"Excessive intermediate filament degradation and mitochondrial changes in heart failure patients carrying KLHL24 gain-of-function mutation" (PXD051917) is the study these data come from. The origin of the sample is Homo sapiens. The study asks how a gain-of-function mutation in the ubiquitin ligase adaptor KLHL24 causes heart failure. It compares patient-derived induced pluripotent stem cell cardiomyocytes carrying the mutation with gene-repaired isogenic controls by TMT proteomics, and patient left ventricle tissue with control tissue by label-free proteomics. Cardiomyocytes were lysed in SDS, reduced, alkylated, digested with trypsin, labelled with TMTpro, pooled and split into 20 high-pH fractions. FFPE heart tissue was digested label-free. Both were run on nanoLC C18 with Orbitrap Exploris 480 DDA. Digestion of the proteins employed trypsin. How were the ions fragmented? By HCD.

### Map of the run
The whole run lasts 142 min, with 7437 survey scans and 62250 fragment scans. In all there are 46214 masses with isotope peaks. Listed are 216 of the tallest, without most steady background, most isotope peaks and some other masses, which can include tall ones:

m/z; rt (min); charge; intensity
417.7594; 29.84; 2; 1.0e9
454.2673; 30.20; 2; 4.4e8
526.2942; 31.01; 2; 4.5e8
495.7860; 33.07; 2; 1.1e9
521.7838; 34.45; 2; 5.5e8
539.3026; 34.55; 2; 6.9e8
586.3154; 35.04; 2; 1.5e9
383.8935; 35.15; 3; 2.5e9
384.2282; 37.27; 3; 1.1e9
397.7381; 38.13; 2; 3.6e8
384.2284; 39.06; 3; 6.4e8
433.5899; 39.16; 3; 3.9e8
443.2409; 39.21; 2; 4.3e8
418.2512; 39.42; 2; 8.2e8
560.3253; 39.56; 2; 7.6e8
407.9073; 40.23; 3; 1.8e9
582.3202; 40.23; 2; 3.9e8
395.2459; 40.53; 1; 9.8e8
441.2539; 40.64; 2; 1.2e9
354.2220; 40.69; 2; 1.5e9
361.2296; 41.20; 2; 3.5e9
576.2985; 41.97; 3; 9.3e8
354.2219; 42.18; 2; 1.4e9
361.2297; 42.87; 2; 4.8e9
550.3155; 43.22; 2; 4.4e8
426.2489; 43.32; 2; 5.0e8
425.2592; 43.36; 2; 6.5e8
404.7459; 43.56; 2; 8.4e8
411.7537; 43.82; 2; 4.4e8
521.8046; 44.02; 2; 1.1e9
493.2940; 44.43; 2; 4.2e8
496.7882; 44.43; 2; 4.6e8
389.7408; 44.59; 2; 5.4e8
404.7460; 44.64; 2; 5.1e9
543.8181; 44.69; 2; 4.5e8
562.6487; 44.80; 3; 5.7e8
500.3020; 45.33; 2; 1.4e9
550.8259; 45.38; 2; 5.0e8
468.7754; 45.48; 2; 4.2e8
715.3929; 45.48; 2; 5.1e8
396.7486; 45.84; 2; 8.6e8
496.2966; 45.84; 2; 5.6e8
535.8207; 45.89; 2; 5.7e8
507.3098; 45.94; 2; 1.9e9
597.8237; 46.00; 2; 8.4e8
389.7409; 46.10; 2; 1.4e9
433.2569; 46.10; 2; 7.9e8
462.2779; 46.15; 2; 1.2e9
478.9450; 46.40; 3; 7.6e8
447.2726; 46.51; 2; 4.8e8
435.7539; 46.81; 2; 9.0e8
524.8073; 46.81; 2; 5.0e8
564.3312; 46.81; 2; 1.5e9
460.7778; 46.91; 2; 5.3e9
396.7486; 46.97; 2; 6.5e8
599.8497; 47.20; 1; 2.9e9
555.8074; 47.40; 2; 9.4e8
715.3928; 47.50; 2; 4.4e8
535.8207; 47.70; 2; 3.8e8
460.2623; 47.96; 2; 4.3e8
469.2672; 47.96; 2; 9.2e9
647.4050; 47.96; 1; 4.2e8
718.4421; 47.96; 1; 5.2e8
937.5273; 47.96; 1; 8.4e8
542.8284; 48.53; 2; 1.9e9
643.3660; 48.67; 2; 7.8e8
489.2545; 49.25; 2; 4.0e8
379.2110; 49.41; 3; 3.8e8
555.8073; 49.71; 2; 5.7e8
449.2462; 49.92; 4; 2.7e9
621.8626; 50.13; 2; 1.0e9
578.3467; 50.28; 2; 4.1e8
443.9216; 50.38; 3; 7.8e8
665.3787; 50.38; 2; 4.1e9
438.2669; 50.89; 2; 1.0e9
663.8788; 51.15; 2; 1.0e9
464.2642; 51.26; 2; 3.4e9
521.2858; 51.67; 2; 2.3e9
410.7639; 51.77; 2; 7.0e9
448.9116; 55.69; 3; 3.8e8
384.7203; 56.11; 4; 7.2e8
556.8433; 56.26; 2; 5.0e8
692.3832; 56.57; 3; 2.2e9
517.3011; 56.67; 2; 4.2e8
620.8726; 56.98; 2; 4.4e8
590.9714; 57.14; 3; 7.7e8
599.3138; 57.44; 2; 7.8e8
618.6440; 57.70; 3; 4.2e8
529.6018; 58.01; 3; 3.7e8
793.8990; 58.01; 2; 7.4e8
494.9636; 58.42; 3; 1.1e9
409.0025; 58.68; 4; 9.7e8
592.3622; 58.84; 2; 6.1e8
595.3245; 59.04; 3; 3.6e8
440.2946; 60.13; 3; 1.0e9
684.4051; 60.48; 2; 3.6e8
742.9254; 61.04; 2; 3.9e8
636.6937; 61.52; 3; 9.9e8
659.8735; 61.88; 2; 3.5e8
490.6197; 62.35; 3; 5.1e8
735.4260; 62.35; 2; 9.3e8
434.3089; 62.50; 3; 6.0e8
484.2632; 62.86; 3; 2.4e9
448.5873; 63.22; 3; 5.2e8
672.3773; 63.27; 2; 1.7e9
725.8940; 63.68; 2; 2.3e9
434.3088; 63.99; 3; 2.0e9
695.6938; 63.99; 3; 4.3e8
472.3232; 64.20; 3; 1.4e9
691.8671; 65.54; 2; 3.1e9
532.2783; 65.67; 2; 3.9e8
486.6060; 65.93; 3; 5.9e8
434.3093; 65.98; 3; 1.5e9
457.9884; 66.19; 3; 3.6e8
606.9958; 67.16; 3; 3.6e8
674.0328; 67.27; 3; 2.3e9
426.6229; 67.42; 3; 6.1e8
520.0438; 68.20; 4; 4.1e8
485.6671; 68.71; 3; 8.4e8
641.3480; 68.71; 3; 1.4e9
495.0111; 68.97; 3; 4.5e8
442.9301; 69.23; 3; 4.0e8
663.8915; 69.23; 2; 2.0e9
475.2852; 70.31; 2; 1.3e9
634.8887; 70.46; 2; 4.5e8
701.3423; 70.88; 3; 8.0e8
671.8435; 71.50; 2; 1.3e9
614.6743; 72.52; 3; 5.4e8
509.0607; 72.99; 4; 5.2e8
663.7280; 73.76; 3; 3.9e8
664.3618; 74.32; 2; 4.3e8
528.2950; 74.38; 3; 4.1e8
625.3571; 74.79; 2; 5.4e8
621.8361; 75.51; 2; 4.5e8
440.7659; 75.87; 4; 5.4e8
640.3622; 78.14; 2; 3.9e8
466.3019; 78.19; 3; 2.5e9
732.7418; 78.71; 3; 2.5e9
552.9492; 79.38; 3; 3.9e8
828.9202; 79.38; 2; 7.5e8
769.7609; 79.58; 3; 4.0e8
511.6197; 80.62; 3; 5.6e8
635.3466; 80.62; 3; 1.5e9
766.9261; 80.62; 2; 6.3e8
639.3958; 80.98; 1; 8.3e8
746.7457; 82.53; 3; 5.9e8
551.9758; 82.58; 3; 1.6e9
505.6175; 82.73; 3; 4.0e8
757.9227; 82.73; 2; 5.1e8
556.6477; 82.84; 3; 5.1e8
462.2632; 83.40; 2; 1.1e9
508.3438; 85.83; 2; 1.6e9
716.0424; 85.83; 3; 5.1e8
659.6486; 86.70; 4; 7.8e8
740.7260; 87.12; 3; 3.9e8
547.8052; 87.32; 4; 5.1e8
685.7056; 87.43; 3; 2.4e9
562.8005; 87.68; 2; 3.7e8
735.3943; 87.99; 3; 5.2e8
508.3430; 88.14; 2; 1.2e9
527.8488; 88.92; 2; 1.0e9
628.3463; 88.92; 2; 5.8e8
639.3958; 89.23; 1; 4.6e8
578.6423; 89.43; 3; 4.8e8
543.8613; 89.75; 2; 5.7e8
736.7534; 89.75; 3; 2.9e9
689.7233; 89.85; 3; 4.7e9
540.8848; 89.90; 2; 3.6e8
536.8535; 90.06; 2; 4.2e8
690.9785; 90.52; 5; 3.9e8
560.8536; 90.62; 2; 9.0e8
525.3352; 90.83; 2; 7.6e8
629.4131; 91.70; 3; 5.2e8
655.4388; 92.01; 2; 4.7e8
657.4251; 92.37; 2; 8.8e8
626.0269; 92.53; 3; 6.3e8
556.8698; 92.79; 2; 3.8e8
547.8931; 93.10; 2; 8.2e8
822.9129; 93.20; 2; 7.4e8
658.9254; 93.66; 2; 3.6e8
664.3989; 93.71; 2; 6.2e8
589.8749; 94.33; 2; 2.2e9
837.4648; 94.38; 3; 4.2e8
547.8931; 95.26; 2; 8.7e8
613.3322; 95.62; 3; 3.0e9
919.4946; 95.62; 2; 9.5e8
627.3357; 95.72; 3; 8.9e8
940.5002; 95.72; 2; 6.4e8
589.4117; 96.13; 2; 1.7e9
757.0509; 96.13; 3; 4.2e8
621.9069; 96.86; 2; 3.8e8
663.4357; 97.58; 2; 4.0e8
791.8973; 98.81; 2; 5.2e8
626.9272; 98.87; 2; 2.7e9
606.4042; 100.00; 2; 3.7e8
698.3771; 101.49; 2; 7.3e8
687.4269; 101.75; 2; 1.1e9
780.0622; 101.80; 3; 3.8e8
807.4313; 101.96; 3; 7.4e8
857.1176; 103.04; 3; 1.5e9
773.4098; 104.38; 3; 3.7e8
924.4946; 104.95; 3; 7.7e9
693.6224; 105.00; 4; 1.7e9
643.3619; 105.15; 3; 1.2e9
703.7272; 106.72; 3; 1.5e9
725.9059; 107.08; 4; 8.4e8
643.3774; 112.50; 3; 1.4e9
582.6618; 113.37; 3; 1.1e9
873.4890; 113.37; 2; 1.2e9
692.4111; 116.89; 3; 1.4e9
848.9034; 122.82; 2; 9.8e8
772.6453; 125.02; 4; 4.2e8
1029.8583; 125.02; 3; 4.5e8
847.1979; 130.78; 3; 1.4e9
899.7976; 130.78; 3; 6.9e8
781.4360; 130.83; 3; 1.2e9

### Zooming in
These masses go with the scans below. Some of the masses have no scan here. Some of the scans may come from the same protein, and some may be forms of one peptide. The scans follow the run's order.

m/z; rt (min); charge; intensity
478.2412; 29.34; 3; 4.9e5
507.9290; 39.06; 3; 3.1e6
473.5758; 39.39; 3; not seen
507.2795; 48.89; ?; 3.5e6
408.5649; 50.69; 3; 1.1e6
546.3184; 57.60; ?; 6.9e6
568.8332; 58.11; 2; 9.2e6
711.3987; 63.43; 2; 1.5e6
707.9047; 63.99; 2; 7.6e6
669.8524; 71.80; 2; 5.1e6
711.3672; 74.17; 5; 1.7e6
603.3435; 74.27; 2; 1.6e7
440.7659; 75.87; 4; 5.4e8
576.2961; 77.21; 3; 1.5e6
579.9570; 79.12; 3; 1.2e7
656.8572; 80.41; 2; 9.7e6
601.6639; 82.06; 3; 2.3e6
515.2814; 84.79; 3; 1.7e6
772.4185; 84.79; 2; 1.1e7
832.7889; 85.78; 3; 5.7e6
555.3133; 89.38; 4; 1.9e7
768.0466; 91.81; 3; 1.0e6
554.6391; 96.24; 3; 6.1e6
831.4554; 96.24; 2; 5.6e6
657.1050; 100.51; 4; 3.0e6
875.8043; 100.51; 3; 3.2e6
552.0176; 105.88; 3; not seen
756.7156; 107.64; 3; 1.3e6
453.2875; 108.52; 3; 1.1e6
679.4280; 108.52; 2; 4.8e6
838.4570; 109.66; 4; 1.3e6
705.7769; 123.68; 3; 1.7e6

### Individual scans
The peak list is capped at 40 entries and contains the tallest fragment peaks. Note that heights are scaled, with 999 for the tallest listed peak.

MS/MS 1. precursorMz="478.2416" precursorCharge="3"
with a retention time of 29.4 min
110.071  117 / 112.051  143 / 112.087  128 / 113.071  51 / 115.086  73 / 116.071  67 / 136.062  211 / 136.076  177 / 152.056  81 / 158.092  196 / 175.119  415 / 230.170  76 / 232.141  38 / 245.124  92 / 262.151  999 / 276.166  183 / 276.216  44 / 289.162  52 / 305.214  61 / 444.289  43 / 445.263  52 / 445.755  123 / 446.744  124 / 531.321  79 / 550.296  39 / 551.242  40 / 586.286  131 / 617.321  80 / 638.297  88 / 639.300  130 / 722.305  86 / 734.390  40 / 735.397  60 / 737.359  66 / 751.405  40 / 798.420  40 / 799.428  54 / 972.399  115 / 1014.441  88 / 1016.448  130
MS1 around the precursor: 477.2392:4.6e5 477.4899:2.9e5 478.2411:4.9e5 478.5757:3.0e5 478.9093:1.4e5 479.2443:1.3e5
Fragment ions: 175.119 -> y1 +R | 262.151 -> y2 +S | 551.242 -> y5 +SSD | 722.305 -> y7 +GN | 972.399 -> y9 +SY | 586.286 -> b8^2 | 158.092 -> y1-NH3 | 245.124 -> y2-NH3 | 531.321 -> b2-NH3 | 751.405 -> b4-NH3 | 112.087 -> imm. R-NH3 | 136.076 -> imm. Y | 305.214 -> whole tag
Assignment: [TMTpro]-RSYGNSSDSR - 99%

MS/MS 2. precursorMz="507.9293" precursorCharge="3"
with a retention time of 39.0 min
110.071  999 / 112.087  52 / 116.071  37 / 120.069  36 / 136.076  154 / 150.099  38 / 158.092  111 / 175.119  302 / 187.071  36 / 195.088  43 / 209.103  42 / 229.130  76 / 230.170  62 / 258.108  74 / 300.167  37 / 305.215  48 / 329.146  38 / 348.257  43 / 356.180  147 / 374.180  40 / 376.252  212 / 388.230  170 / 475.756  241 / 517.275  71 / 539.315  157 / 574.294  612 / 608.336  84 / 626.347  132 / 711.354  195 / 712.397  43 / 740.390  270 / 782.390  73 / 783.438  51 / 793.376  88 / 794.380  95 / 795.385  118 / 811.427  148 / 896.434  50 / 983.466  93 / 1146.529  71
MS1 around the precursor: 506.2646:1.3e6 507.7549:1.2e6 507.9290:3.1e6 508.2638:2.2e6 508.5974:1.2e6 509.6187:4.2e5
Fragment ions: 175.119 -> y1 +R | 388.230 -> y4 +AAA | 517.275 -> y5 +E | 574.294 -> y6 +G | 711.354 -> y7 +H | 356.180 -> y7^2 | 782.390 -> y8 +A | 896.434 -> y9 +N | 983.466 -> y10 +S | 1146.529 -> y11 +Y | 376.252 -> b1 +[TMTpro]-A | 539.315 -> b2 +Y | 626.347 -> b3 +S | 740.390 -> b4 +N | 811.427 -> b5 +A | 158.092 -> y1-NH3 | 229.130 -> y2-NH3 | 300.167 -> y3-NH3 | 608.336 -> b3-H2O | 348.257 -> a1 | 712.397 -> a4 | 187.071 -> internal GE | 195.088 -> internal HG | 209.103 -> internal AH | 258.108 -> internal GEA | 329.146 -> internal GEAA | 110.071 -> imm. H | 112.087 -> imm. R-NH3 | 136.076 -> imm. Y | 305.215 -> whole tag
Assignment: [TMTpro]-AYSNAHGEAAAR - 99%

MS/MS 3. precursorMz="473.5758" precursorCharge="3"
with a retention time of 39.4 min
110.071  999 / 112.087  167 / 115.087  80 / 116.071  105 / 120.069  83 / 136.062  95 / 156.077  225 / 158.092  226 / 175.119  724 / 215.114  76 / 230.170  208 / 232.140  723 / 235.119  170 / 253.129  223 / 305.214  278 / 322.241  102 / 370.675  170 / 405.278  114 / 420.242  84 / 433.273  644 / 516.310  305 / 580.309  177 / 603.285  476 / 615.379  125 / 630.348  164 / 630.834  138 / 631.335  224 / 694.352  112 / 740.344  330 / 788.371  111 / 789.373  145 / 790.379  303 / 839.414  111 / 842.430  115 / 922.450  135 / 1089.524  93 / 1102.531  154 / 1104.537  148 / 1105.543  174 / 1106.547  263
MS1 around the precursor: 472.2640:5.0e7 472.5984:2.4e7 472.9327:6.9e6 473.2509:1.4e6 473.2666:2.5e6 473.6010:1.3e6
Fragment ions: 175.119 -> y1 +R | 603.285 -> y5 | 740.344 -> y6 +H | 370.675 -> y6^2 | 839.414 -> y7 +V | 433.273 -> b1 +[TMTpro]-Q | 580.309 -> b2 +M[Oxidation] | 158.092 -> y1-NH3 | 922.450 -> y8-CH4SO | 516.310 -> b2-CH4SO | 615.379 -> b3-CH4SO | 405.278 -> a1 | 110.071 -> imm. H | 112.087 -> imm. R-NH3 | 305.214 -> whole tag
Assignment: [TMTpro]-QM[Oxidation]VHEGNQR - 99%

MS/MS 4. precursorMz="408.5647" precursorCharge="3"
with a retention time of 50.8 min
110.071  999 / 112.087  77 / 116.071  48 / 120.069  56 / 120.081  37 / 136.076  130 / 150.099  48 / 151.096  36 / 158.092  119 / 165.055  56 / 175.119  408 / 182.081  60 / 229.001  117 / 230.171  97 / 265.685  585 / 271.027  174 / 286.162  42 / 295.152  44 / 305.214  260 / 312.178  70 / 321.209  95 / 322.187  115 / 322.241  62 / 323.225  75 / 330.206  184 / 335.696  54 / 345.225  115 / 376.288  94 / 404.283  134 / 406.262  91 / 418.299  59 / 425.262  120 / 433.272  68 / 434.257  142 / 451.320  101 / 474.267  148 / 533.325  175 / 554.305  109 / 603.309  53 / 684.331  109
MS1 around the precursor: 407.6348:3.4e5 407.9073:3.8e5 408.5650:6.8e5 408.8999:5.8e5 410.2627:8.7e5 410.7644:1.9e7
Fragment ions: 175.119 -> y1 +R | 312.178 -> y2 +H | 425.262 -> y3 +L | 554.305 -> y4 +E | 418.299 -> b1 +[TMTpro]-I | 533.325 -> b2 +D | 335.696 -> b3^2 +H | 158.092 -> y1-NH3 | 295.152 -> y2-NH3 | 110.071 -> imm. H | 112.087 -> imm. R-NH3 | 305.214 -> whole tag
Assignment: [TMTpro]-IDHELHR - 99%

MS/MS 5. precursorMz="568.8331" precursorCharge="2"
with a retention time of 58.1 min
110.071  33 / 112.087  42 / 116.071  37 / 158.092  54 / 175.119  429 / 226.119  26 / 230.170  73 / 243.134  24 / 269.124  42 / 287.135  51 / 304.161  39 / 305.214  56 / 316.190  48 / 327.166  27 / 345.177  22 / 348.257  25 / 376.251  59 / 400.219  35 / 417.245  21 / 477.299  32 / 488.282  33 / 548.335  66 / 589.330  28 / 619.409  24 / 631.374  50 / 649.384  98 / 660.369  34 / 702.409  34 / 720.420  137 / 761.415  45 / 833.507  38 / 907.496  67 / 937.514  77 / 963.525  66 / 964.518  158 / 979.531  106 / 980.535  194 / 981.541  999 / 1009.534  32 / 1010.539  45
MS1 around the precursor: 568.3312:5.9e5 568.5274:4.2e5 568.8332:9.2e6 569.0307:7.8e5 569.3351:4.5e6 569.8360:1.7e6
Fragment ions: 175.119 -> y1 +R | 304.161 -> y2 +E | 417.245 -> y3 +L | 488.282 -> y4 +A | 589.330 -> y5 +T | 660.369 -> y6 +A | 761.415 -> y7 +T | 376.251 -> b1 +[TMTpro]-A | 477.299 -> b2 +T | 548.335 -> b3 +A | 649.384 -> b4 +T | 720.420 -> b5 +A | 833.507 -> b6 +L | 158.092 -> y1-NH3 | 287.135 -> y2-NH3 | 400.219 -> y3-NH3 | 631.374 -> b4-H2O | 702.409 -> b5-H2O | 348.257 -> a1 | 345.177 -> internal TATA | 112.087 -> imm. R-NH3 | 305.214 -> whole tag
Assignment: [TMTpro]-ATATALER - 99%

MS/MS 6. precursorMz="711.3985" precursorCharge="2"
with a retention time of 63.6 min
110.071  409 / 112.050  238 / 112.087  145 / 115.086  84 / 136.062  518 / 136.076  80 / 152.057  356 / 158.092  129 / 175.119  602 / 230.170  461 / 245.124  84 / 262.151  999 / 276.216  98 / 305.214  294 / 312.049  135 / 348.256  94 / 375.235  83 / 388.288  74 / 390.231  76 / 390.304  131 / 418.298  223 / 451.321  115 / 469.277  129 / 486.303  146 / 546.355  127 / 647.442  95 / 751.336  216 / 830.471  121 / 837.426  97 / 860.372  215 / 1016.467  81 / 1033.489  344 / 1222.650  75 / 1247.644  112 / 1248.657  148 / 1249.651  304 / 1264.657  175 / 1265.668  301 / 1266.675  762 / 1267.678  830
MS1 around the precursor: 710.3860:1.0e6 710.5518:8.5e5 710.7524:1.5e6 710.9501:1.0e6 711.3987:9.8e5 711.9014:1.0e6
Fragment ions: 175.119 -> y1 +R | 486.303 -> y4 +PLT | 830.471 -> y8 | 837.426 -> b6 | 158.092 -> y1-NH3 | 469.277 -> y4-NH3 | 112.087 -> imm. R-NH3 | 305.214 -> whole tag
Assignment: [TMTpro]-SAEGSTVPLTR - 90%

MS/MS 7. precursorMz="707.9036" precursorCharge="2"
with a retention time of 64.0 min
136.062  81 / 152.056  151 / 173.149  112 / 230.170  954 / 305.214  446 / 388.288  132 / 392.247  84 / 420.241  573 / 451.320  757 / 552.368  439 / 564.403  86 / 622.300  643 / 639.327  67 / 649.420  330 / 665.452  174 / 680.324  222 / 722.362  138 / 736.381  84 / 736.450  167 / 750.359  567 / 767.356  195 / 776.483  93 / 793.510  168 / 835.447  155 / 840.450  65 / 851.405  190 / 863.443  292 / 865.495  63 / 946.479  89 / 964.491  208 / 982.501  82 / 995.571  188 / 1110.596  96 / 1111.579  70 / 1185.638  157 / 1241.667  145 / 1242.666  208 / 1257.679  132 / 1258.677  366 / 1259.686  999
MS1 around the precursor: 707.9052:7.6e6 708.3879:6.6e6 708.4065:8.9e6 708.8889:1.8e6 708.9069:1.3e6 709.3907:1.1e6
Fragment ions: 451.320 -> y1 +K[TMTpro] | 552.368 -> y2 +T | 665.452 -> y3 +L | 793.510 -> y4 +Q | 995.571 -> y6 +SD | 420.241 -> b1 +[TMTpro]-D | 622.300 -> b3 +SD | 750.359 -> b4 +Q | 863.443 -> b5 +L | 964.491 -> b6 +T | 776.483 -> y4-NH3 | 946.479 -> b6-H2O | 392.247 -> a1 | 722.362 -> a4 | 835.447 -> a5 | 305.214 -> whole tag
Assignment: [TMTpro]-DSDQLTK[TMTpro] - 98%
Probable co-eluting peptide: [TMTpro]-DMESPTK[TMTpro], 2+, precursor 708.39. Ions: 649.420 -> y3 | 680.324 -> b3 | 736.450 -> y4 | 767.356 -> b4 | 865.495 -> y5

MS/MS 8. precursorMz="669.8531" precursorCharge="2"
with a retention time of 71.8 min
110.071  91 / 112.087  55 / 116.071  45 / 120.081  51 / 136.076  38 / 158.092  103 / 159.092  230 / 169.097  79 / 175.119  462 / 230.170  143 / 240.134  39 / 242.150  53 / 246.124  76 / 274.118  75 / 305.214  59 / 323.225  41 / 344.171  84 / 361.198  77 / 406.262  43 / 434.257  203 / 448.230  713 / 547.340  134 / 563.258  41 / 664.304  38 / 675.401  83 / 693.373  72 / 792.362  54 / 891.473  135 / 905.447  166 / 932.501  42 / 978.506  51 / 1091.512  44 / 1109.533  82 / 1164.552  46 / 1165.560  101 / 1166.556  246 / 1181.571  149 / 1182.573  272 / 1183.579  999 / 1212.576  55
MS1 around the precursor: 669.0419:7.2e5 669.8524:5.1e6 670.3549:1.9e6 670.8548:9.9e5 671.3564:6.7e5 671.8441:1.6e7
Fragment ions: 175.119 -> y1 +R | 361.198 -> y2 +W | 448.230 -> y3 +S | 563.258 -> y4 +D | 664.304 -> y5 +T | 792.362 -> y6 +Q | 905.447 -> y7 +I | 434.257 -> b1 +[TMTpro]-E | 547.340 -> b2 +I | 675.401 -> b3 +Q | 891.473 -> b5 +TD | 978.506 -> b6 +S | 158.092 -> y1-NH3 | 344.171 -> y2-NH3 | 406.262 -> a1 | 242.150 -> internal IQ | 246.124 -> internal SW-CO | 274.118 -> internal SW | 112.087 -> imm. R-NH3 | 159.092 -> imm. W | 305.214 -> whole tag
Assignment: [TMTpro]-EIQTDSWR - 99%

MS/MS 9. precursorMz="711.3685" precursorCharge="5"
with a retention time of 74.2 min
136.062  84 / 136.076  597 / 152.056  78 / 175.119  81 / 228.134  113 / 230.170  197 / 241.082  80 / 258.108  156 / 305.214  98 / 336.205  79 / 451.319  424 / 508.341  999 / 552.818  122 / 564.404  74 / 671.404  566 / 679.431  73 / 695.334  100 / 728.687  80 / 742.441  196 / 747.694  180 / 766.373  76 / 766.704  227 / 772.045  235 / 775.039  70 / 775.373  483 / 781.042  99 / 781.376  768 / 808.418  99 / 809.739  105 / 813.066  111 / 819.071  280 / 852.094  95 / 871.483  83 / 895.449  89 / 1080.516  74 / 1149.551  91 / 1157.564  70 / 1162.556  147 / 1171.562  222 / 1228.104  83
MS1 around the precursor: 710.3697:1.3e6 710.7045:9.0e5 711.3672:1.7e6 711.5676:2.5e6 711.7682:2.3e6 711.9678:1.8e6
Fragment ions: 451.319 -> y1 +K[TMTpro] | 508.341 -> y2 +G | 671.404 -> y3 +Y | 336.205 -> y3^2 | 742.441 -> y4 +A | 871.483 -> y5 +E | 552.818 -> b4^2 | 728.687 -> b14^3 | 747.694 -> b15^3 +G | 1171.562 -> b16^2 +T | 781.376 -> b16^3 | 1228.104 -> b17^2 +I | 819.071 -> b17^3 | 852.094 -> b18^3 +V | 1162.556 -> b16-H2O^2 | 228.134 -> internal VQ | 258.108 -> internal QE | 808.418 -> internal K[TMTpro]DME | 136.076 -> imm. Y | 305.214 -> whole tag
Assignment: [TMTpro]-HDK[TMTpro]DMEEDRASSSSGTIVQEAYGK[TMTpro] - 90%

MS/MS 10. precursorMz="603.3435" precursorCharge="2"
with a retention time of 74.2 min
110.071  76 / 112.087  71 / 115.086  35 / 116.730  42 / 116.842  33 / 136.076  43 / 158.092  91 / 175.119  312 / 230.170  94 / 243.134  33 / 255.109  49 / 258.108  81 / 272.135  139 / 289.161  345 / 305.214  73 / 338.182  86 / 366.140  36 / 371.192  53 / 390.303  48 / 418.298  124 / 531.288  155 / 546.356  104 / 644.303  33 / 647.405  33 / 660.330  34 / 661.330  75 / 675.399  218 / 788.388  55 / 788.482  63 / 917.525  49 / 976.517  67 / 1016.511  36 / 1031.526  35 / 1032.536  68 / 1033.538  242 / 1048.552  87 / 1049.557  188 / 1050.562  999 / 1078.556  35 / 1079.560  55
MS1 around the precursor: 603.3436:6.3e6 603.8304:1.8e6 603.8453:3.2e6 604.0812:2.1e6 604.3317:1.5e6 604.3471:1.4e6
Fragment ions: 175.119 -> y1 +R | 289.161 -> y2 +N | 531.288 -> y4 +LE | 660.330 -> y5 +E | 788.388 -> y6 +Q | 418.298 -> b1 +[TMTpro]-L | 546.356 -> b2 +Q | 675.399 -> b3 +E | 788.482 -> b4 +L | 917.525 -> b5 +E | 158.092 -> y1-NH3 | 272.135 -> y2-NH3 | 390.303 -> a1 | 647.405 -> a3 | 371.192 -> internal QEL | 112.087 -> imm. R-NH3 | 305.214 -> whole tag
Assignment: [TMTpro]-LQELENR - 99%

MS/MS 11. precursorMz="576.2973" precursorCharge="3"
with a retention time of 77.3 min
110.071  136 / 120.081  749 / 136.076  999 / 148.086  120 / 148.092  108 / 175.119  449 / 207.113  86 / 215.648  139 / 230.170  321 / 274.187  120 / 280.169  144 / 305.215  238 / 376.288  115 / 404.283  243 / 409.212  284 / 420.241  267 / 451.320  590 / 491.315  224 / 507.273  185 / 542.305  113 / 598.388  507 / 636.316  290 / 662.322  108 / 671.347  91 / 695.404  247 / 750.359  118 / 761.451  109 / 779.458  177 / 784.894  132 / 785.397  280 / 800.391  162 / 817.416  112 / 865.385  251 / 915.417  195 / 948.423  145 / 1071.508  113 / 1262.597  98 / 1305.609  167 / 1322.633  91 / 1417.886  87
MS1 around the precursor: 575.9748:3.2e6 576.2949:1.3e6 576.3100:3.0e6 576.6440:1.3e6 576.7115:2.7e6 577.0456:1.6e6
Fragment ions: 451.320 -> y1 +K[TMTpro] | 598.388 -> y2 +F | 761.451 -> y3 +Y | 420.241 -> b1 +[TMTpro]-D | 507.273 -> b2 +S | 636.316 -> b3 +E | 750.359 -> b4 +N | 865.385 -> b5 +D | 948.423 -> b6-H2O | 120.081 -> imm. F | 136.076 -> imm. Y | 305.215 -> whole tag
Assignment: [TMTpro]-DSENDTYFK[TMTpro] - 99%

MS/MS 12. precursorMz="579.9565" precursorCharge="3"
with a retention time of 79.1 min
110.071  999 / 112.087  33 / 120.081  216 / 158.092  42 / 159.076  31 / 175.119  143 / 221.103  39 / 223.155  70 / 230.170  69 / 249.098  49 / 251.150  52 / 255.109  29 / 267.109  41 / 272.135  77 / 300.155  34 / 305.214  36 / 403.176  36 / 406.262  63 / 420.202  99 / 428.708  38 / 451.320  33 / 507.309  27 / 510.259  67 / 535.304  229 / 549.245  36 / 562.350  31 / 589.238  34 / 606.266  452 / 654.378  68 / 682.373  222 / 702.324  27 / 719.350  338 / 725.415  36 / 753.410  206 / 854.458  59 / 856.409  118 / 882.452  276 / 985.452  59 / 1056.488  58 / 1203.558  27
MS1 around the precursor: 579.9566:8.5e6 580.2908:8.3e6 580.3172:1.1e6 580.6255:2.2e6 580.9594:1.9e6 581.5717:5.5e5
Fragment ions: 175.119 -> y1 +R | 420.202 -> y3 +MN | 549.245 -> y4 +E | 606.266 -> y5 +G | 719.350 -> y6 +L | 856.409 -> y7 +H | 428.708 -> y7^2 | 985.452 -> y8 +E | 1056.488 -> y9 +A | 1203.558 -> y10 +F | 406.262 -> b1 +[TMTpro]-T | 535.304 -> b2 +E | 682.373 -> b3 +F | 753.410 -> b4 +A | 882.452 -> b5 +E | 510.259 -> b6^2 +H | 158.092 -> y1-NH3 | 272.135 -> y2-NH3 | 403.176 -> y3-NH3 | 589.238 -> y5-NH3 | 702.324 -> y6-NH3 | 507.309 -> a2 | 654.378 -> a3 | 725.415 -> a4 | 854.458 -> a5 | 223.155 -> internal HL-CO | 249.098 -> internal EH-H2O | 251.150 -> internal HL | 267.109 -> internal EH | 300.155 -> internal LGE | 110.071 -> imm. H | 112.087 -> imm. R-NH3 | 120.081 -> imm. F | 305.214 -> whole tag
Assignment: [TMTpro]-TEFAEHLGEMNR - 99%

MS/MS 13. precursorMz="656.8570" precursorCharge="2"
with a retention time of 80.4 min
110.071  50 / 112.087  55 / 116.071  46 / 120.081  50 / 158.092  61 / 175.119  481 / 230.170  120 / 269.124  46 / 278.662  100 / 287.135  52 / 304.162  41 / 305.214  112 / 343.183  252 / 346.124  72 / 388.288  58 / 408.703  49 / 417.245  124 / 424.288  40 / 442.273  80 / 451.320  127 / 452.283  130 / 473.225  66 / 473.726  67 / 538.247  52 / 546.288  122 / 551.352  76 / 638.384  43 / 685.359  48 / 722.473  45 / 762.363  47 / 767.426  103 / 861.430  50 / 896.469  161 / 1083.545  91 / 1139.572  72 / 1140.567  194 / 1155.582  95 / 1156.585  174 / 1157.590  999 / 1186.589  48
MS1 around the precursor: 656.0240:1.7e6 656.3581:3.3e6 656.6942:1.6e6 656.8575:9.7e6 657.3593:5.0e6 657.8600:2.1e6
Fragment ions: 175.119 -> y1 +R | 304.162 -> y2 +E | 417.245 -> y3 +I | 546.288 -> y4 +E | 762.363 -> y6 +SE | 861.430 -> y7 +V | 452.283 -> b1 +[TMTpro]-F | 551.352 -> b2 +V | 638.384 -> b3 +S | 767.426 -> b4 +E | 896.469 -> b5 +E | 158.092 -> y1-NH3 | 287.135 -> y2-NH3 | 424.288 -> a1 | 346.124 -> internal SEE | 112.087 -> imm. R-NH3 | 120.081 -> imm. F | 305.214 -> whole tag
Assignment: [TMTpro]-FVSEEIER - 99%

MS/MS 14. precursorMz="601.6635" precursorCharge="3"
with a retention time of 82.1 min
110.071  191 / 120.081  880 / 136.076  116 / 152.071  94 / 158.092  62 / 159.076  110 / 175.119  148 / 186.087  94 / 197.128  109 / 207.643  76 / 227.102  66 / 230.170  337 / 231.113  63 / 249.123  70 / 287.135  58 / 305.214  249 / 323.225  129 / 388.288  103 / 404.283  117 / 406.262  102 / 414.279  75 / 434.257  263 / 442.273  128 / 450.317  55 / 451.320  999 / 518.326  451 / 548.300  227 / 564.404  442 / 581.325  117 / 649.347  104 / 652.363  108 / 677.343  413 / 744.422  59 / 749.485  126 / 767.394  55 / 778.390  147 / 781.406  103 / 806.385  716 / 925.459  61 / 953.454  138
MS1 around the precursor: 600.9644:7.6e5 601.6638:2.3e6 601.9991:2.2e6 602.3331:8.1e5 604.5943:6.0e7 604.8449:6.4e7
Fragment ions: 451.320 -> y1 +K[TMTpro] | 564.404 -> y2 +L | 749.485 -> y4 +GQ | 434.257 -> b1 +[TMTpro]-E | 548.300 -> b2 +N | 677.343 -> b3 +E | 806.385 -> b4 +E | 953.454 -> b5 +F | 406.262 -> a1 | 649.347 -> a3 | 778.390 -> a4 | 925.459 -> a5 | 158.092 -> internal GQ-CO | 159.076 -> internal TG | 186.087 -> internal GQ | 231.113 -> internal FT-H2O | 249.123 -> internal FT | 287.135 -> internal TGQ | 120.081 -> imm. F | 305.214 -> whole tag
Assignment: [TMTpro]-ENEEFTGQLK[TMTpro] - 99%

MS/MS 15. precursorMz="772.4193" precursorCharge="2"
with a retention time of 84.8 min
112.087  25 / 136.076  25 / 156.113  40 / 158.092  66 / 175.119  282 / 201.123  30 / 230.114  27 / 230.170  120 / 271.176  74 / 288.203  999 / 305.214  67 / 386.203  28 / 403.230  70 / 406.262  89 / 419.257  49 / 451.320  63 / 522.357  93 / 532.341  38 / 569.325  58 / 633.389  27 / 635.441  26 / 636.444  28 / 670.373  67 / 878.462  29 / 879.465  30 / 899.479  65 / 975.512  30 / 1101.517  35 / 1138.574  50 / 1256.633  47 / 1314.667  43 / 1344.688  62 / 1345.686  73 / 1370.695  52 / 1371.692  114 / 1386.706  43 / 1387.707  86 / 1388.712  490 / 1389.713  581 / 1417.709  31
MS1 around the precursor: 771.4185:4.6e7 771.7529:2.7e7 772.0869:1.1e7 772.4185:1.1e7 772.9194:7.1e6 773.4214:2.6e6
Fragment ions: 175.119 -> y1 +R | 288.203 -> y2 +L | 403.230 -> y3 +D | 975.512 -> y8 | 1138.574 -> y9 +Y | 406.262 -> b1 +[TMTpro]-T | 569.325 -> b2 +Y | 670.373 -> b3 +T | 899.479 -> b5 +TQ | 1256.633 -> b8 +LED | 158.092 -> y1-NH3 | 271.176 -> y2-NH3 | 386.203 -> y3-NH3 | 230.114 -> internal TQ | 112.087 -> imm. R-NH3 | 136.076 -> imm. Y | 305.214 -> whole tag
Assignment: [TMTpro]-TYTTQLEDLR - 99%

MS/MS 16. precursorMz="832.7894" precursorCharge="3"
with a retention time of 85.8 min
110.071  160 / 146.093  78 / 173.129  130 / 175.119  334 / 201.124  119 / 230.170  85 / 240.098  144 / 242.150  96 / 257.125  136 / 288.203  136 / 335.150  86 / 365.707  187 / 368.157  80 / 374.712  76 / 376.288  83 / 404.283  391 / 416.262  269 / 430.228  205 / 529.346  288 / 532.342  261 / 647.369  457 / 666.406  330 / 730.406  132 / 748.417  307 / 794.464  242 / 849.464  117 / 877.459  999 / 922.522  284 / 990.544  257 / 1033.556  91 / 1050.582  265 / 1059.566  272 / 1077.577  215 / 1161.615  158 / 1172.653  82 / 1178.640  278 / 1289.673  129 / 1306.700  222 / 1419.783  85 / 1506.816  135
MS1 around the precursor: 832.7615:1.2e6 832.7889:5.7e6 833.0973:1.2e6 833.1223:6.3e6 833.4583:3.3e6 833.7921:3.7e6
Fragment ions: 175.119 -> y1 +R | 288.203 -> y2 +L | 416.262 -> y3 +Q | 529.346 -> y4 +L | 666.406 -> y5 +H | 794.464 -> y6 +Q | 922.522 -> y7 +Q | 1050.582 -> y8 +Q | 1178.640 -> y9 +Q | 1306.700 -> y10 +Q | 1419.783 -> y11 +L | 1506.816 -> y12 +S | 404.283 -> b1 +[TMTpro]-V | 532.342 -> b2 +Q | 647.369 -> b3 +D | 748.417 -> b4 +T | 877.459 -> b5 +E | 990.544 -> b6 +I | 1077.577 -> b7 +S | 1161.615 -> b17^2 | 1033.556 -> y8-NH3 | 1289.673 -> y10-NH3 | 730.406 -> b4-H2O | 1059.566 -> b7-H2O | 1172.653 -> b8-H2O | 376.288 -> a1 | 849.464 -> a5 | 173.129 -> internal IS-CO | 201.124 -> internal IS | 242.150 -> internal LQ | 257.125 -> internal QQ | 110.071 -> imm. H
Assignment: [TMTpro]-VQDTEISLQQQQQHLQLR - 99%

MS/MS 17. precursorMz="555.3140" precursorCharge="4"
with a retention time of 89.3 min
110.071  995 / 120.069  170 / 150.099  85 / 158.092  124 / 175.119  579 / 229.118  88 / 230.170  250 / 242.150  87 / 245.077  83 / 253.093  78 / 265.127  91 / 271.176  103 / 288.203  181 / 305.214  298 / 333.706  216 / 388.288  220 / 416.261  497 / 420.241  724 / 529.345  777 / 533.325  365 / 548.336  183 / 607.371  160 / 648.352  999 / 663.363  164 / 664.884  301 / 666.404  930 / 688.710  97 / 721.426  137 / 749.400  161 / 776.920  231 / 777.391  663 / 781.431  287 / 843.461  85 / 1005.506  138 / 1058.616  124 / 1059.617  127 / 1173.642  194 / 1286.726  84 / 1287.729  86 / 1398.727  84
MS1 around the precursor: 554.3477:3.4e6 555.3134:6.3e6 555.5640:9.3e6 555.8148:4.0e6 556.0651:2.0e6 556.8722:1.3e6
Fragment ions: 175.119 -> y1 +R | 288.203 -> y2 +L | 416.261 -> y3 +Q | 529.345 -> y4 +L | 666.404 -> y5 +H | 333.706 -> y5^2 | 781.431 -> y6 +D | 607.371 -> y7^2 +K[TMTpro] | 664.884 -> y8^2 +D | 721.426 -> y9^2 +L | 843.461 -> y11^2 +DE | 420.241 -> b1 +[TMTpro]-D | 533.325 -> b2 +L | 648.352 -> b3 +D | 777.391 -> b4 +E | 1005.506 -> b6 +LD | 776.920 -> b8^2 +K[TMTpro]D | 158.092 -> y1-NH3 | 271.176 -> y2-NH3 | 749.400 -> a4 | 229.118 -> internal LD | 242.150 -> internal LQ | 245.077 -> internal DE | 253.093 -> internal DH | 548.336 -> internal DK[TMTpro] | 663.363 -> internal DK[TMTpro]D | 110.071 -> imm. H | 305.214 -> whole tag
Assignment: [TMTpro]-DLDELDK[TMTpro]DHLQLR - 99%

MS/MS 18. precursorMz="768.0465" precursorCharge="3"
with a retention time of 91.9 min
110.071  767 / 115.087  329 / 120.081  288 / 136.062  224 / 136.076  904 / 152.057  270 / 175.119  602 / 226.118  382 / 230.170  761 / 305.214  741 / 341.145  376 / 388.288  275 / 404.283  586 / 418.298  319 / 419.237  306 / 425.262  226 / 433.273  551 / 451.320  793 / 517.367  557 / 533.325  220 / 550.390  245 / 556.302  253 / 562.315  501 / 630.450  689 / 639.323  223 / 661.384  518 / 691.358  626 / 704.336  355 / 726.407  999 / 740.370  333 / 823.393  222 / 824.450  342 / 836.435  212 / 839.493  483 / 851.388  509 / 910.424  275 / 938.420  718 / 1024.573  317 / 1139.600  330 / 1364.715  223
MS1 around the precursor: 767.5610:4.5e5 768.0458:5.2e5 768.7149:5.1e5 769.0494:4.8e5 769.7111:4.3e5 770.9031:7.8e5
Fragment ions: 175.119 -> y1 +R | 425.262 -> y3 +HL | 556.302 -> y4 +M | 726.407 -> y6 +GL | 839.493 -> y7 +L | 1024.573 -> y9 +NA | 1139.600 -> y10 +D | 1364.715 -> y12 +PQ | 433.273 -> b1 +[TMTpro]-Q | 562.315 -> b2 +E | 691.358 -> b3 +E | 851.388 -> b4 +C[Carbamidomethyl] | 938.420 -> b5 +S | 823.393 -> a4 | 910.424 -> a5 | 341.145 -> internal PQD | 110.071 -> imm. H | 305.214 -> whole tag
Assignment: [TMTpro]-QEEC[Carbamidomethyl]SPQDNALGLMHLR - 99%

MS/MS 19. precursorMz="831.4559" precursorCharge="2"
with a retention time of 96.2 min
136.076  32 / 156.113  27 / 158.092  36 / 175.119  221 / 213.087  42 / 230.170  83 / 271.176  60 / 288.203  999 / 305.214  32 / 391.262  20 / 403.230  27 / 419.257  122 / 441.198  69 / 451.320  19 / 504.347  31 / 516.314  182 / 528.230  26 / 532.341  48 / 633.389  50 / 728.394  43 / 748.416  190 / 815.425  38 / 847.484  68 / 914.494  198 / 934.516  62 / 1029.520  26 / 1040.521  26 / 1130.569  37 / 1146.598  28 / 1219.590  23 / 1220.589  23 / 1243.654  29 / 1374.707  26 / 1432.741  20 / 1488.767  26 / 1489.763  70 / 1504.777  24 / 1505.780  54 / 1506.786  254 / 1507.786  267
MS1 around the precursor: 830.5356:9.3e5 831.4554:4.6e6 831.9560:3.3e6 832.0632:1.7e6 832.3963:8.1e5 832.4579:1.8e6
Fragment ions: 175.119 -> y1 +R | 288.203 -> y2 +I | 403.230 -> y3 +D | 516.314 -> y4 +L | 728.394 -> y6 +PD | 815.425 -> y7 +S | 914.494 -> y8 +V | 1029.520 -> y9 +D | 1130.569 -> y10 +T | 1243.654 -> y11 +L | 419.257 -> b1 +[TMTpro]-N | 532.341 -> b2 +L | 633.389 -> b3 +T | 748.416 -> b4 +D | 847.484 -> b5 +V | 934.516 -> b6 +S | 1146.598 -> b8 +PD | 1374.707 -> b10 +LD | 158.092 -> y1-NH3 | 271.176 -> y2-NH3 | 391.262 -> a1 | 504.347 -> a2 | 213.087 -> internal PD | 441.198 -> internal PDLD | 305.214 -> whole tag
Assignment: [TMTpro]-NLTDVSPDLDIR - 99%

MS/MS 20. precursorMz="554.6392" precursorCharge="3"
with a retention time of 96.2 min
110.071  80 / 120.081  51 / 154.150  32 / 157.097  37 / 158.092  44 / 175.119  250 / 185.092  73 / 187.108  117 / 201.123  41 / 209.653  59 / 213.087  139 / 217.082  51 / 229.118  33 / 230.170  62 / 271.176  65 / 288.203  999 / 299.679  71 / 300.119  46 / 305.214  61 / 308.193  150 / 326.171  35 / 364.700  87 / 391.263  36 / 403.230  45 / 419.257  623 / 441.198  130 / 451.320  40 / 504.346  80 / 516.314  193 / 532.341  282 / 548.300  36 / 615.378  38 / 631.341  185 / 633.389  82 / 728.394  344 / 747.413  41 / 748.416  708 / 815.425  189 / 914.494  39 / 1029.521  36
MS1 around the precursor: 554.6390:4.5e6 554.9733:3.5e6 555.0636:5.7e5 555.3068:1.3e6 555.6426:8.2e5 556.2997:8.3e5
The same neutral mass as scan 19, at another charge and at about the same time. Shared peaks include that scan's y1, y2, y3, y4, y6, y7, y8 and y9.
Fragment ions: 175.119 -> y1 +R | 288.203 -> y2 +I | 403.230 -> y3 +D | 516.314 -> y4 +L | 631.341 -> y5 +D | 728.394 -> y6 +P | 364.700 -> y6^2 | 815.425 -> y7 +S | 914.494 -> y8 +V | 1029.521 -> y9 +D | 419.257 -> b1 +[TMTpro]-N | 532.341 -> b2 +L | 633.389 -> b3 +T | 748.416 -> b4 +D | 158.092 -> y1-NH3 | 271.176 -> y2-NH3 | 615.378 -> b3-H2O | 391.263 -> a1 | 504.346 -> a2 | 157.097 -> internal SP-CO | 185.092 -> internal SP | 187.108 -> internal VS | 201.123 -> internal DL-CO | 213.087 -> internal PD | 217.082 -> internal TD | 229.118 -> internal DL | 300.119 -> internal SPD | 326.171 -> internal PDL | 441.198 -> internal PDLD | 305.214 -> whole tag
Assignment: [TMTpro]-NLTDVSPDLDIR - 99%

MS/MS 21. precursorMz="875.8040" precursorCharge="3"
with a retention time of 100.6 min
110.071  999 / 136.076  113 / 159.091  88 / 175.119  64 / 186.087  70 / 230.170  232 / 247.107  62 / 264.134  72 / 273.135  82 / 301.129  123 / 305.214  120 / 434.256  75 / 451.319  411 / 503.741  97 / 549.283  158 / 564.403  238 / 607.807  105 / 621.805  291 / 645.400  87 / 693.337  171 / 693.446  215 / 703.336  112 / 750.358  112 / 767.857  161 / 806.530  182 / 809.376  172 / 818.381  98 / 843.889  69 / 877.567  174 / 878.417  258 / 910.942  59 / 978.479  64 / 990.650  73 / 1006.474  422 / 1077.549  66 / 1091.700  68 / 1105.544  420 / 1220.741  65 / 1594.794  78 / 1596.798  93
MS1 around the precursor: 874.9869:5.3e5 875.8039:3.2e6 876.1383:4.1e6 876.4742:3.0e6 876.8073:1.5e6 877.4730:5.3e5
Fragment ions: 451.319 -> y1 +K[TMTpro] | 564.403 -> y2 +L | 693.446 -> y3 +E | 806.530 -> y4 +L | 877.567 -> y5 +A | 990.650 -> y6 +L | 1091.700 -> y7 +T | 1220.741 -> y8 +E | 434.256 -> b1 +[TMTpro]-E | 549.283 -> b2 +D | 693.337 -> b4 +GS | 750.358 -> b5 +G | 878.417 -> b6 +Q | 1006.474 -> b7 +Q | 1105.544 -> b8 +V | 621.805 -> b9^2 +H | 703.336 -> b10^2 +Y | 767.857 -> b11^2 +E | 818.381 -> b12^2 +T | 809.376 -> b12-H2O^2 | 978.479 -> a7 | 1077.549 -> a8 | 186.087 -> internal GQ | 273.135 -> internal HY-CO | 301.129 -> internal HY | 110.071 -> imm. H | 136.076 -> imm. Y | 305.214 -> whole tag
Assignment: [TMTpro]-EDGSGQQVHYETLALELK[TMTpro] - 99%

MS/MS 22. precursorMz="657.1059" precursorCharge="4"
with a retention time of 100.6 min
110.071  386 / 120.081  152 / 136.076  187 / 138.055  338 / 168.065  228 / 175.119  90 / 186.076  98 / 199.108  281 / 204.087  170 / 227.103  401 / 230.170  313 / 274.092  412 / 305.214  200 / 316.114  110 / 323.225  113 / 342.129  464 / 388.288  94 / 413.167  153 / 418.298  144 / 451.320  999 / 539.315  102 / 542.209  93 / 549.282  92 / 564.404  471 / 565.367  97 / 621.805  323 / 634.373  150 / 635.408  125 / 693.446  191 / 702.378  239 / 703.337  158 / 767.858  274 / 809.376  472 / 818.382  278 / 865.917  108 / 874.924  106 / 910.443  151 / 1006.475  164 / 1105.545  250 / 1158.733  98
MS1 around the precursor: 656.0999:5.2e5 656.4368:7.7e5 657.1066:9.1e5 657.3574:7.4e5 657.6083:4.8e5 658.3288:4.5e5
Same neutral mass as scan 21, in a different charge state and at about the same time. The peaks in common include that scan's b8, b9^2, b10^2, b11^2, b12^2, y1, y2 and y3.
Fragment ions: 451.320 -> y1 +K[TMTpro] | 564.404 -> y2 +L | 693.446 -> y3 +E | 549.282 -> b2 +[TMTpro]-ED | 1006.475 -> b7 | 1105.545 -> b8 +V | 621.805 -> b9^2 +H | 703.337 -> b10^2 +Y | 767.858 -> b11^2 +E | 818.382 -> b12^2 +T | 874.924 -> b13^2 +L | 910.443 -> b14^2 +A | 809.376 -> b12-H2O^2 | 865.917 -> b13-H2O^2 | 110.071 -> imm. H | 136.076 -> imm. Y | 305.214 -> whole tag
Assignment: [TMTpro]-EDGSGQQVHYETLALELK[TMTpro] - 99%

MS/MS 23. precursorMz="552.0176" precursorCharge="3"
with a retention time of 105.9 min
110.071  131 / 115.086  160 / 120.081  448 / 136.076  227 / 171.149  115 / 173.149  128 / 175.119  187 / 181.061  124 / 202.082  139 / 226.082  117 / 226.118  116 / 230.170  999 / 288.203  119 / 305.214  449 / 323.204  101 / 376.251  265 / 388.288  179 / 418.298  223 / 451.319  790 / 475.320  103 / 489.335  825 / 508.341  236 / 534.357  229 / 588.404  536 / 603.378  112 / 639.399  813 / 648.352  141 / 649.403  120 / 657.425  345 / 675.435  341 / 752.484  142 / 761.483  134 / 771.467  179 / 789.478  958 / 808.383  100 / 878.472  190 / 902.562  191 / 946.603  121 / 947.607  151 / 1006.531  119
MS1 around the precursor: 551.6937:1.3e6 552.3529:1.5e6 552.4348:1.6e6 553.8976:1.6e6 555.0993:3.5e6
Fragment ions: 451.319 -> y1 +K[TMTpro] | 639.399 -> y3 +ST | 752.484 -> y4 +I | 376.251 -> b1 +[TMTpro]-A | 489.335 -> b2 +L | 588.404 -> b3 +V | 675.435 -> b4 +S | 789.478 -> b5 +N | 902.562 -> b6 +L | 534.357 -> y2-H2O | 657.425 -> b4-H2O | 771.467 -> b5-H2O | 761.483 -> a5 | 202.082 -> internal SN | 305.214 -> whole tag
Assignment: [TMTpro]-ALVSNLISTK[TMTpro] - 99%

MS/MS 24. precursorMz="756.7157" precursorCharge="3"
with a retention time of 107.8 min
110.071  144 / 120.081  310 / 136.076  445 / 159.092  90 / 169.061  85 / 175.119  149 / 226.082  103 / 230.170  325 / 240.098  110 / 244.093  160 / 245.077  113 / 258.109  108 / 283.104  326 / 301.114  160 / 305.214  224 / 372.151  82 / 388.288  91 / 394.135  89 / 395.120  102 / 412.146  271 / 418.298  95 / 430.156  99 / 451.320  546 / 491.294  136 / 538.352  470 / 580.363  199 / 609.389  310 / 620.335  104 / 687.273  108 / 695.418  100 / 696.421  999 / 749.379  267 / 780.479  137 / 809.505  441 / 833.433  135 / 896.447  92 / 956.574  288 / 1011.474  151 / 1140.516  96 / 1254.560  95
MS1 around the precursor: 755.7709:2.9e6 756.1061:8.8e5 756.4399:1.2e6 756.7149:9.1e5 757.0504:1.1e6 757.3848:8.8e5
Fragment ions: 451.320 -> y1 +K[TMTpro] | 580.363 -> y2 +E | 780.479 -> y4 +SL | 491.294 -> b1 +[TMTpro]-W | 620.335 -> b2 +E | 749.379 -> b3 +E | 896.447 -> b4 +F | 1011.474 -> b5 +D | 1140.516 -> b6 +E | 1254.560 -> b7 +N | 120.081 -> imm. F | 136.076 -> imm. Y | 159.092 -> imm. W | 305.214 -> whole tag
Assignment: [TMTpro]-WEEFDENYASLEK[TMTpro] - 99%

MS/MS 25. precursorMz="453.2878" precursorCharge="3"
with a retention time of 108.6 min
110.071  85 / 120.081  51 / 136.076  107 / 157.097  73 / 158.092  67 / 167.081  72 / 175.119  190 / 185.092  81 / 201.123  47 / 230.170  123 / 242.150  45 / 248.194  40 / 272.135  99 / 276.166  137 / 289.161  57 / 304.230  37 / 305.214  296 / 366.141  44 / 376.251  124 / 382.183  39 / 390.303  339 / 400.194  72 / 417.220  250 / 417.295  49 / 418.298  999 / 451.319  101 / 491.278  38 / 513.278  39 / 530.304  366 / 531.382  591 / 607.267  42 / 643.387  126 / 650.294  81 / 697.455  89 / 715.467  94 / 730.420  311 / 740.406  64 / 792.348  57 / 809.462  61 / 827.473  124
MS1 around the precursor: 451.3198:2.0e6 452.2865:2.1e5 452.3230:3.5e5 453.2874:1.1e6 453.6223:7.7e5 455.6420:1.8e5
Fragment ions: 175.119 -> y1 +R | 289.161 -> y2 +N | 417.220 -> y3 +Q | 530.304 -> y4 +L | 643.387 -> y5 +L | 730.420 -> y6 +S | 827.473 -> y7 +P | 418.298 -> b1 +[TMTpro]-I | 531.382 -> b2 +L | 715.467 -> b4 +PS | 158.092 -> y1-NH3 | 272.135 -> y2-NH3 | 400.194 -> y3-NH3 | 513.278 -> y4-NH3 | 809.462 -> y7-H2O | 697.455 -> b4-H2O | 390.303 -> a1 | 157.097 -> internal PS-CO | 167.081 -> internal PS-H2O | 185.092 -> internal PS | 201.123 -> internal SL | 242.150 -> internal LQ | 305.214 -> whole tag
Assignment: [TMTpro]-ILPSLLQNR - 99%

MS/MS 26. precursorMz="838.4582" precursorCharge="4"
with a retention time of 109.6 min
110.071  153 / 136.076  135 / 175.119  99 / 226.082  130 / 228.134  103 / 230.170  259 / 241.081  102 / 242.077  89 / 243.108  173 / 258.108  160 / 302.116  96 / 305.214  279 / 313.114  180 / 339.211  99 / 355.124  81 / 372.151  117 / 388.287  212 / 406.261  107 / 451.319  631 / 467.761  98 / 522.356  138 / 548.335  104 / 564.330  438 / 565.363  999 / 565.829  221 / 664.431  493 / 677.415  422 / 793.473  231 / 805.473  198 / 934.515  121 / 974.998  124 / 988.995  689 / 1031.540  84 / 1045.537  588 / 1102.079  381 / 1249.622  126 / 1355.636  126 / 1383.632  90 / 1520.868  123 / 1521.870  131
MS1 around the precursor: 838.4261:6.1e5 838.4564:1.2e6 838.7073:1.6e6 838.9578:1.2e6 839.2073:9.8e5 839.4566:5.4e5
Fragment ions: 451.319 -> y1 +K[TMTpro] | 565.363 -> y2 +N | 664.431 -> y3 +V | 793.473 -> y4 +E | 406.261 -> b1 +[TMTpro]-T | 564.330 -> b3 +SA | 677.415 -> b4 +L | 805.473 -> b5 +Q | 934.515 -> b6 +E | 1249.622 -> b9 +EAD | 988.995 -> b15^2 | 1045.537 -> b16^2 +L | 1102.079 -> b17^2 +L | 548.335 -> y2-NH3 | 565.829 -> y7-H2O^2 | 228.134 -> internal LN | 243.108 -> internal NQ | 258.108 -> internal QE | 372.151 -> internal NQE | 305.214 -> whole tag
Assignment: [TMTpro]-TSALQEEADSIQRNELLLNQEVNK[TMTpro] - 99%

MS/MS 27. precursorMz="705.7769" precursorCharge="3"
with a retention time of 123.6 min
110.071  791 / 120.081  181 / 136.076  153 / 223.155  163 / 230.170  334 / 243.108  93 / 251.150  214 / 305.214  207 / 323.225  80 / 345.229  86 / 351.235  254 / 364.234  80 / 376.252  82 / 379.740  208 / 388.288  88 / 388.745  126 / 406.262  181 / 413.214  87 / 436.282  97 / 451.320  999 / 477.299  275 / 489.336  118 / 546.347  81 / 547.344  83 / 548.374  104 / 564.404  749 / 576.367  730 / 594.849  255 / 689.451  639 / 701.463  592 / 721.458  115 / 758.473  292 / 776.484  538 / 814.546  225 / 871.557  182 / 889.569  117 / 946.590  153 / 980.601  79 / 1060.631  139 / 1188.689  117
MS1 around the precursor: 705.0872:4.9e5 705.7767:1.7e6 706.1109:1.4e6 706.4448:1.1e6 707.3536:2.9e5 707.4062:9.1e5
Fragment ions: 451.320 -> y1 +K[TMTpro] | 564.404 -> y2 +L | 701.463 -> y3 +H | 351.235 -> y3^2 | 814.546 -> y4 +L | 406.262 -> b1 +[TMTpro]-T | 477.299 -> b2 +A | 576.367 -> b3 +V | 689.451 -> b4 +I | 776.484 -> b5 +S | 889.569 -> b6 +I | 946.590 -> b7 +G | 1060.631 -> b8 +N | 1188.689 -> b9 +Q | 758.473 -> b5-H2O | 871.557 -> b6-H2O | 548.374 -> a3 | 223.155 -> internal LH-CO | 243.108 -> internal NQ | 251.150 -> internal LH | 364.234 -> internal LLH | 413.214 -> internal IGNQ | 110.071 -> imm. H | 305.214 -> whole tag
Assignment: [TMTpro]-TAVISIGNQLLHLK[TMTpro] - 99%

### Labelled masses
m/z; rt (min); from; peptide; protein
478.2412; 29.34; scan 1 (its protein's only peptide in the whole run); [TMTpro]-RSYGNSSDSR; SELENOK (rests on one peptide)
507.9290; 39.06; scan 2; [TMTpro]-AYSNAHGEAAAR; SYNE2
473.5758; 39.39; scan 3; [TMTpro]-QM[Oxidation]VHEGNQR; SYNE2 (or a close relative)
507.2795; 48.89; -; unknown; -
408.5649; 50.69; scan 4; [TMTpro]-IDHELHR; SYNE2
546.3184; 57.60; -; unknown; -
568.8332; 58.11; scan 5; [TMTpro]-ATATALER; SYNE2
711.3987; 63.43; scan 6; [TMTpro]-SAEGSTVPLTR; WDFY3
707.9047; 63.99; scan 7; [TMTpro]-DSDQLTK[TMTpro]; SYNE2
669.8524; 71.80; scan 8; [TMTpro]-EIQTDSWR; SYNE2
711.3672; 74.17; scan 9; [TMTpro]-HDK[TMTpro]DMEEDRASSSSGTIVQEAYGK[TMTpro]; SYNE2
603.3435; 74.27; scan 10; [TMTpro]-LQELENR; SYNE2
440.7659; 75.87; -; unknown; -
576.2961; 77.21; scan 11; [TMTpro]-DSENDTYFK[TMTpro]; SYNE2
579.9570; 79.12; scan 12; [TMTpro]-TEFAEHLGEMNR; SYNE2
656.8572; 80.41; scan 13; [TMTpro]-FVSEEIER; SYNE2
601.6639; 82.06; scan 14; [TMTpro]-ENEEFTGQLK[TMTpro]; SYNE2
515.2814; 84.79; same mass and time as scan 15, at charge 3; [TMTpro]-TYTTQLEDLR; SYNE2
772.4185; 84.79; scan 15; [TMTpro]-TYTTQLEDLR; SYNE2
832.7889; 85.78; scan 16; [TMTpro]-VQDTEISLQQQQQHLQLR; SYNE2
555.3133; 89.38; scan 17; [TMTpro]-DLDELDK[TMTpro]DHLQLR; SYNE2
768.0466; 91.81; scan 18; [TMTpro]-QEEC[Carbamidomethyl]SPQDNALGLMHLR; WDFY3
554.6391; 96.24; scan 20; [TMTpro]-NLTDVSPDLDIR; SYNE2
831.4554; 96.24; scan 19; [TMTpro]-NLTDVSPDLDIR; SYNE2
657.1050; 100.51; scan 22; [TMTpro]-EDGSGQQVHYETLALELK[TMTpro]; SYNE2
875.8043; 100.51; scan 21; [TMTpro]-EDGSGQQVHYETLALELK[TMTpro]; SYNE2
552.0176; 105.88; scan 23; [TMTpro]-ALVSNLISTK[TMTpro]; SYNE2
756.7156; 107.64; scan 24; [TMTpro]-WEEFDENYASLEK[TMTpro]; SYNE2
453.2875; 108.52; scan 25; [TMTpro]-ILPSLLQNR; SYNE2
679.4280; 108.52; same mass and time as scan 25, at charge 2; [TMTpro]-ILPSLLQNR; SYNE2
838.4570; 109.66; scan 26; [TMTpro]-TSALQEEADSIQRNELLLNQEVNK[TMTpro]; SYNE2
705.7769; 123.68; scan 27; [TMTpro]-TAVISIGNQLLHLK[TMTpro]; SYNE2

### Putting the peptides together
- Scans 2, 3, 4, 5, 7, 8, 9, 10, 11, 12, 13, 14, 15, 16, 17, 19, 20, 21, 22, 23, 24, 25, 26 and 27: 22 peptides of Nesprin-2 (SYNE2, Q8WXH0). These scans cover residues 319-327, 355-367, 725-734, 836-847, 2292-2298, 2635-2652, 2952-2975, 3405-3414, 3473-3480, 4146-4169, 4500-4509, 4559-4576, 4800-4808, 4840-4852, 4932-4938, 4952-4958, 5006-5019, 5138-5149, 5389-5400, 5578-5585, 6217-6225 and 6372-6379 of its 6885 residues. 1 of the peptides could also come from a close relative.
- Scans 6 and 18: 2 peptides of WD repeat and FYVE domain-containing protein 3 (WDFY3, Q8IZQ1). These scans cover residues 13-29 and 1011-1021 of its 3526 residues.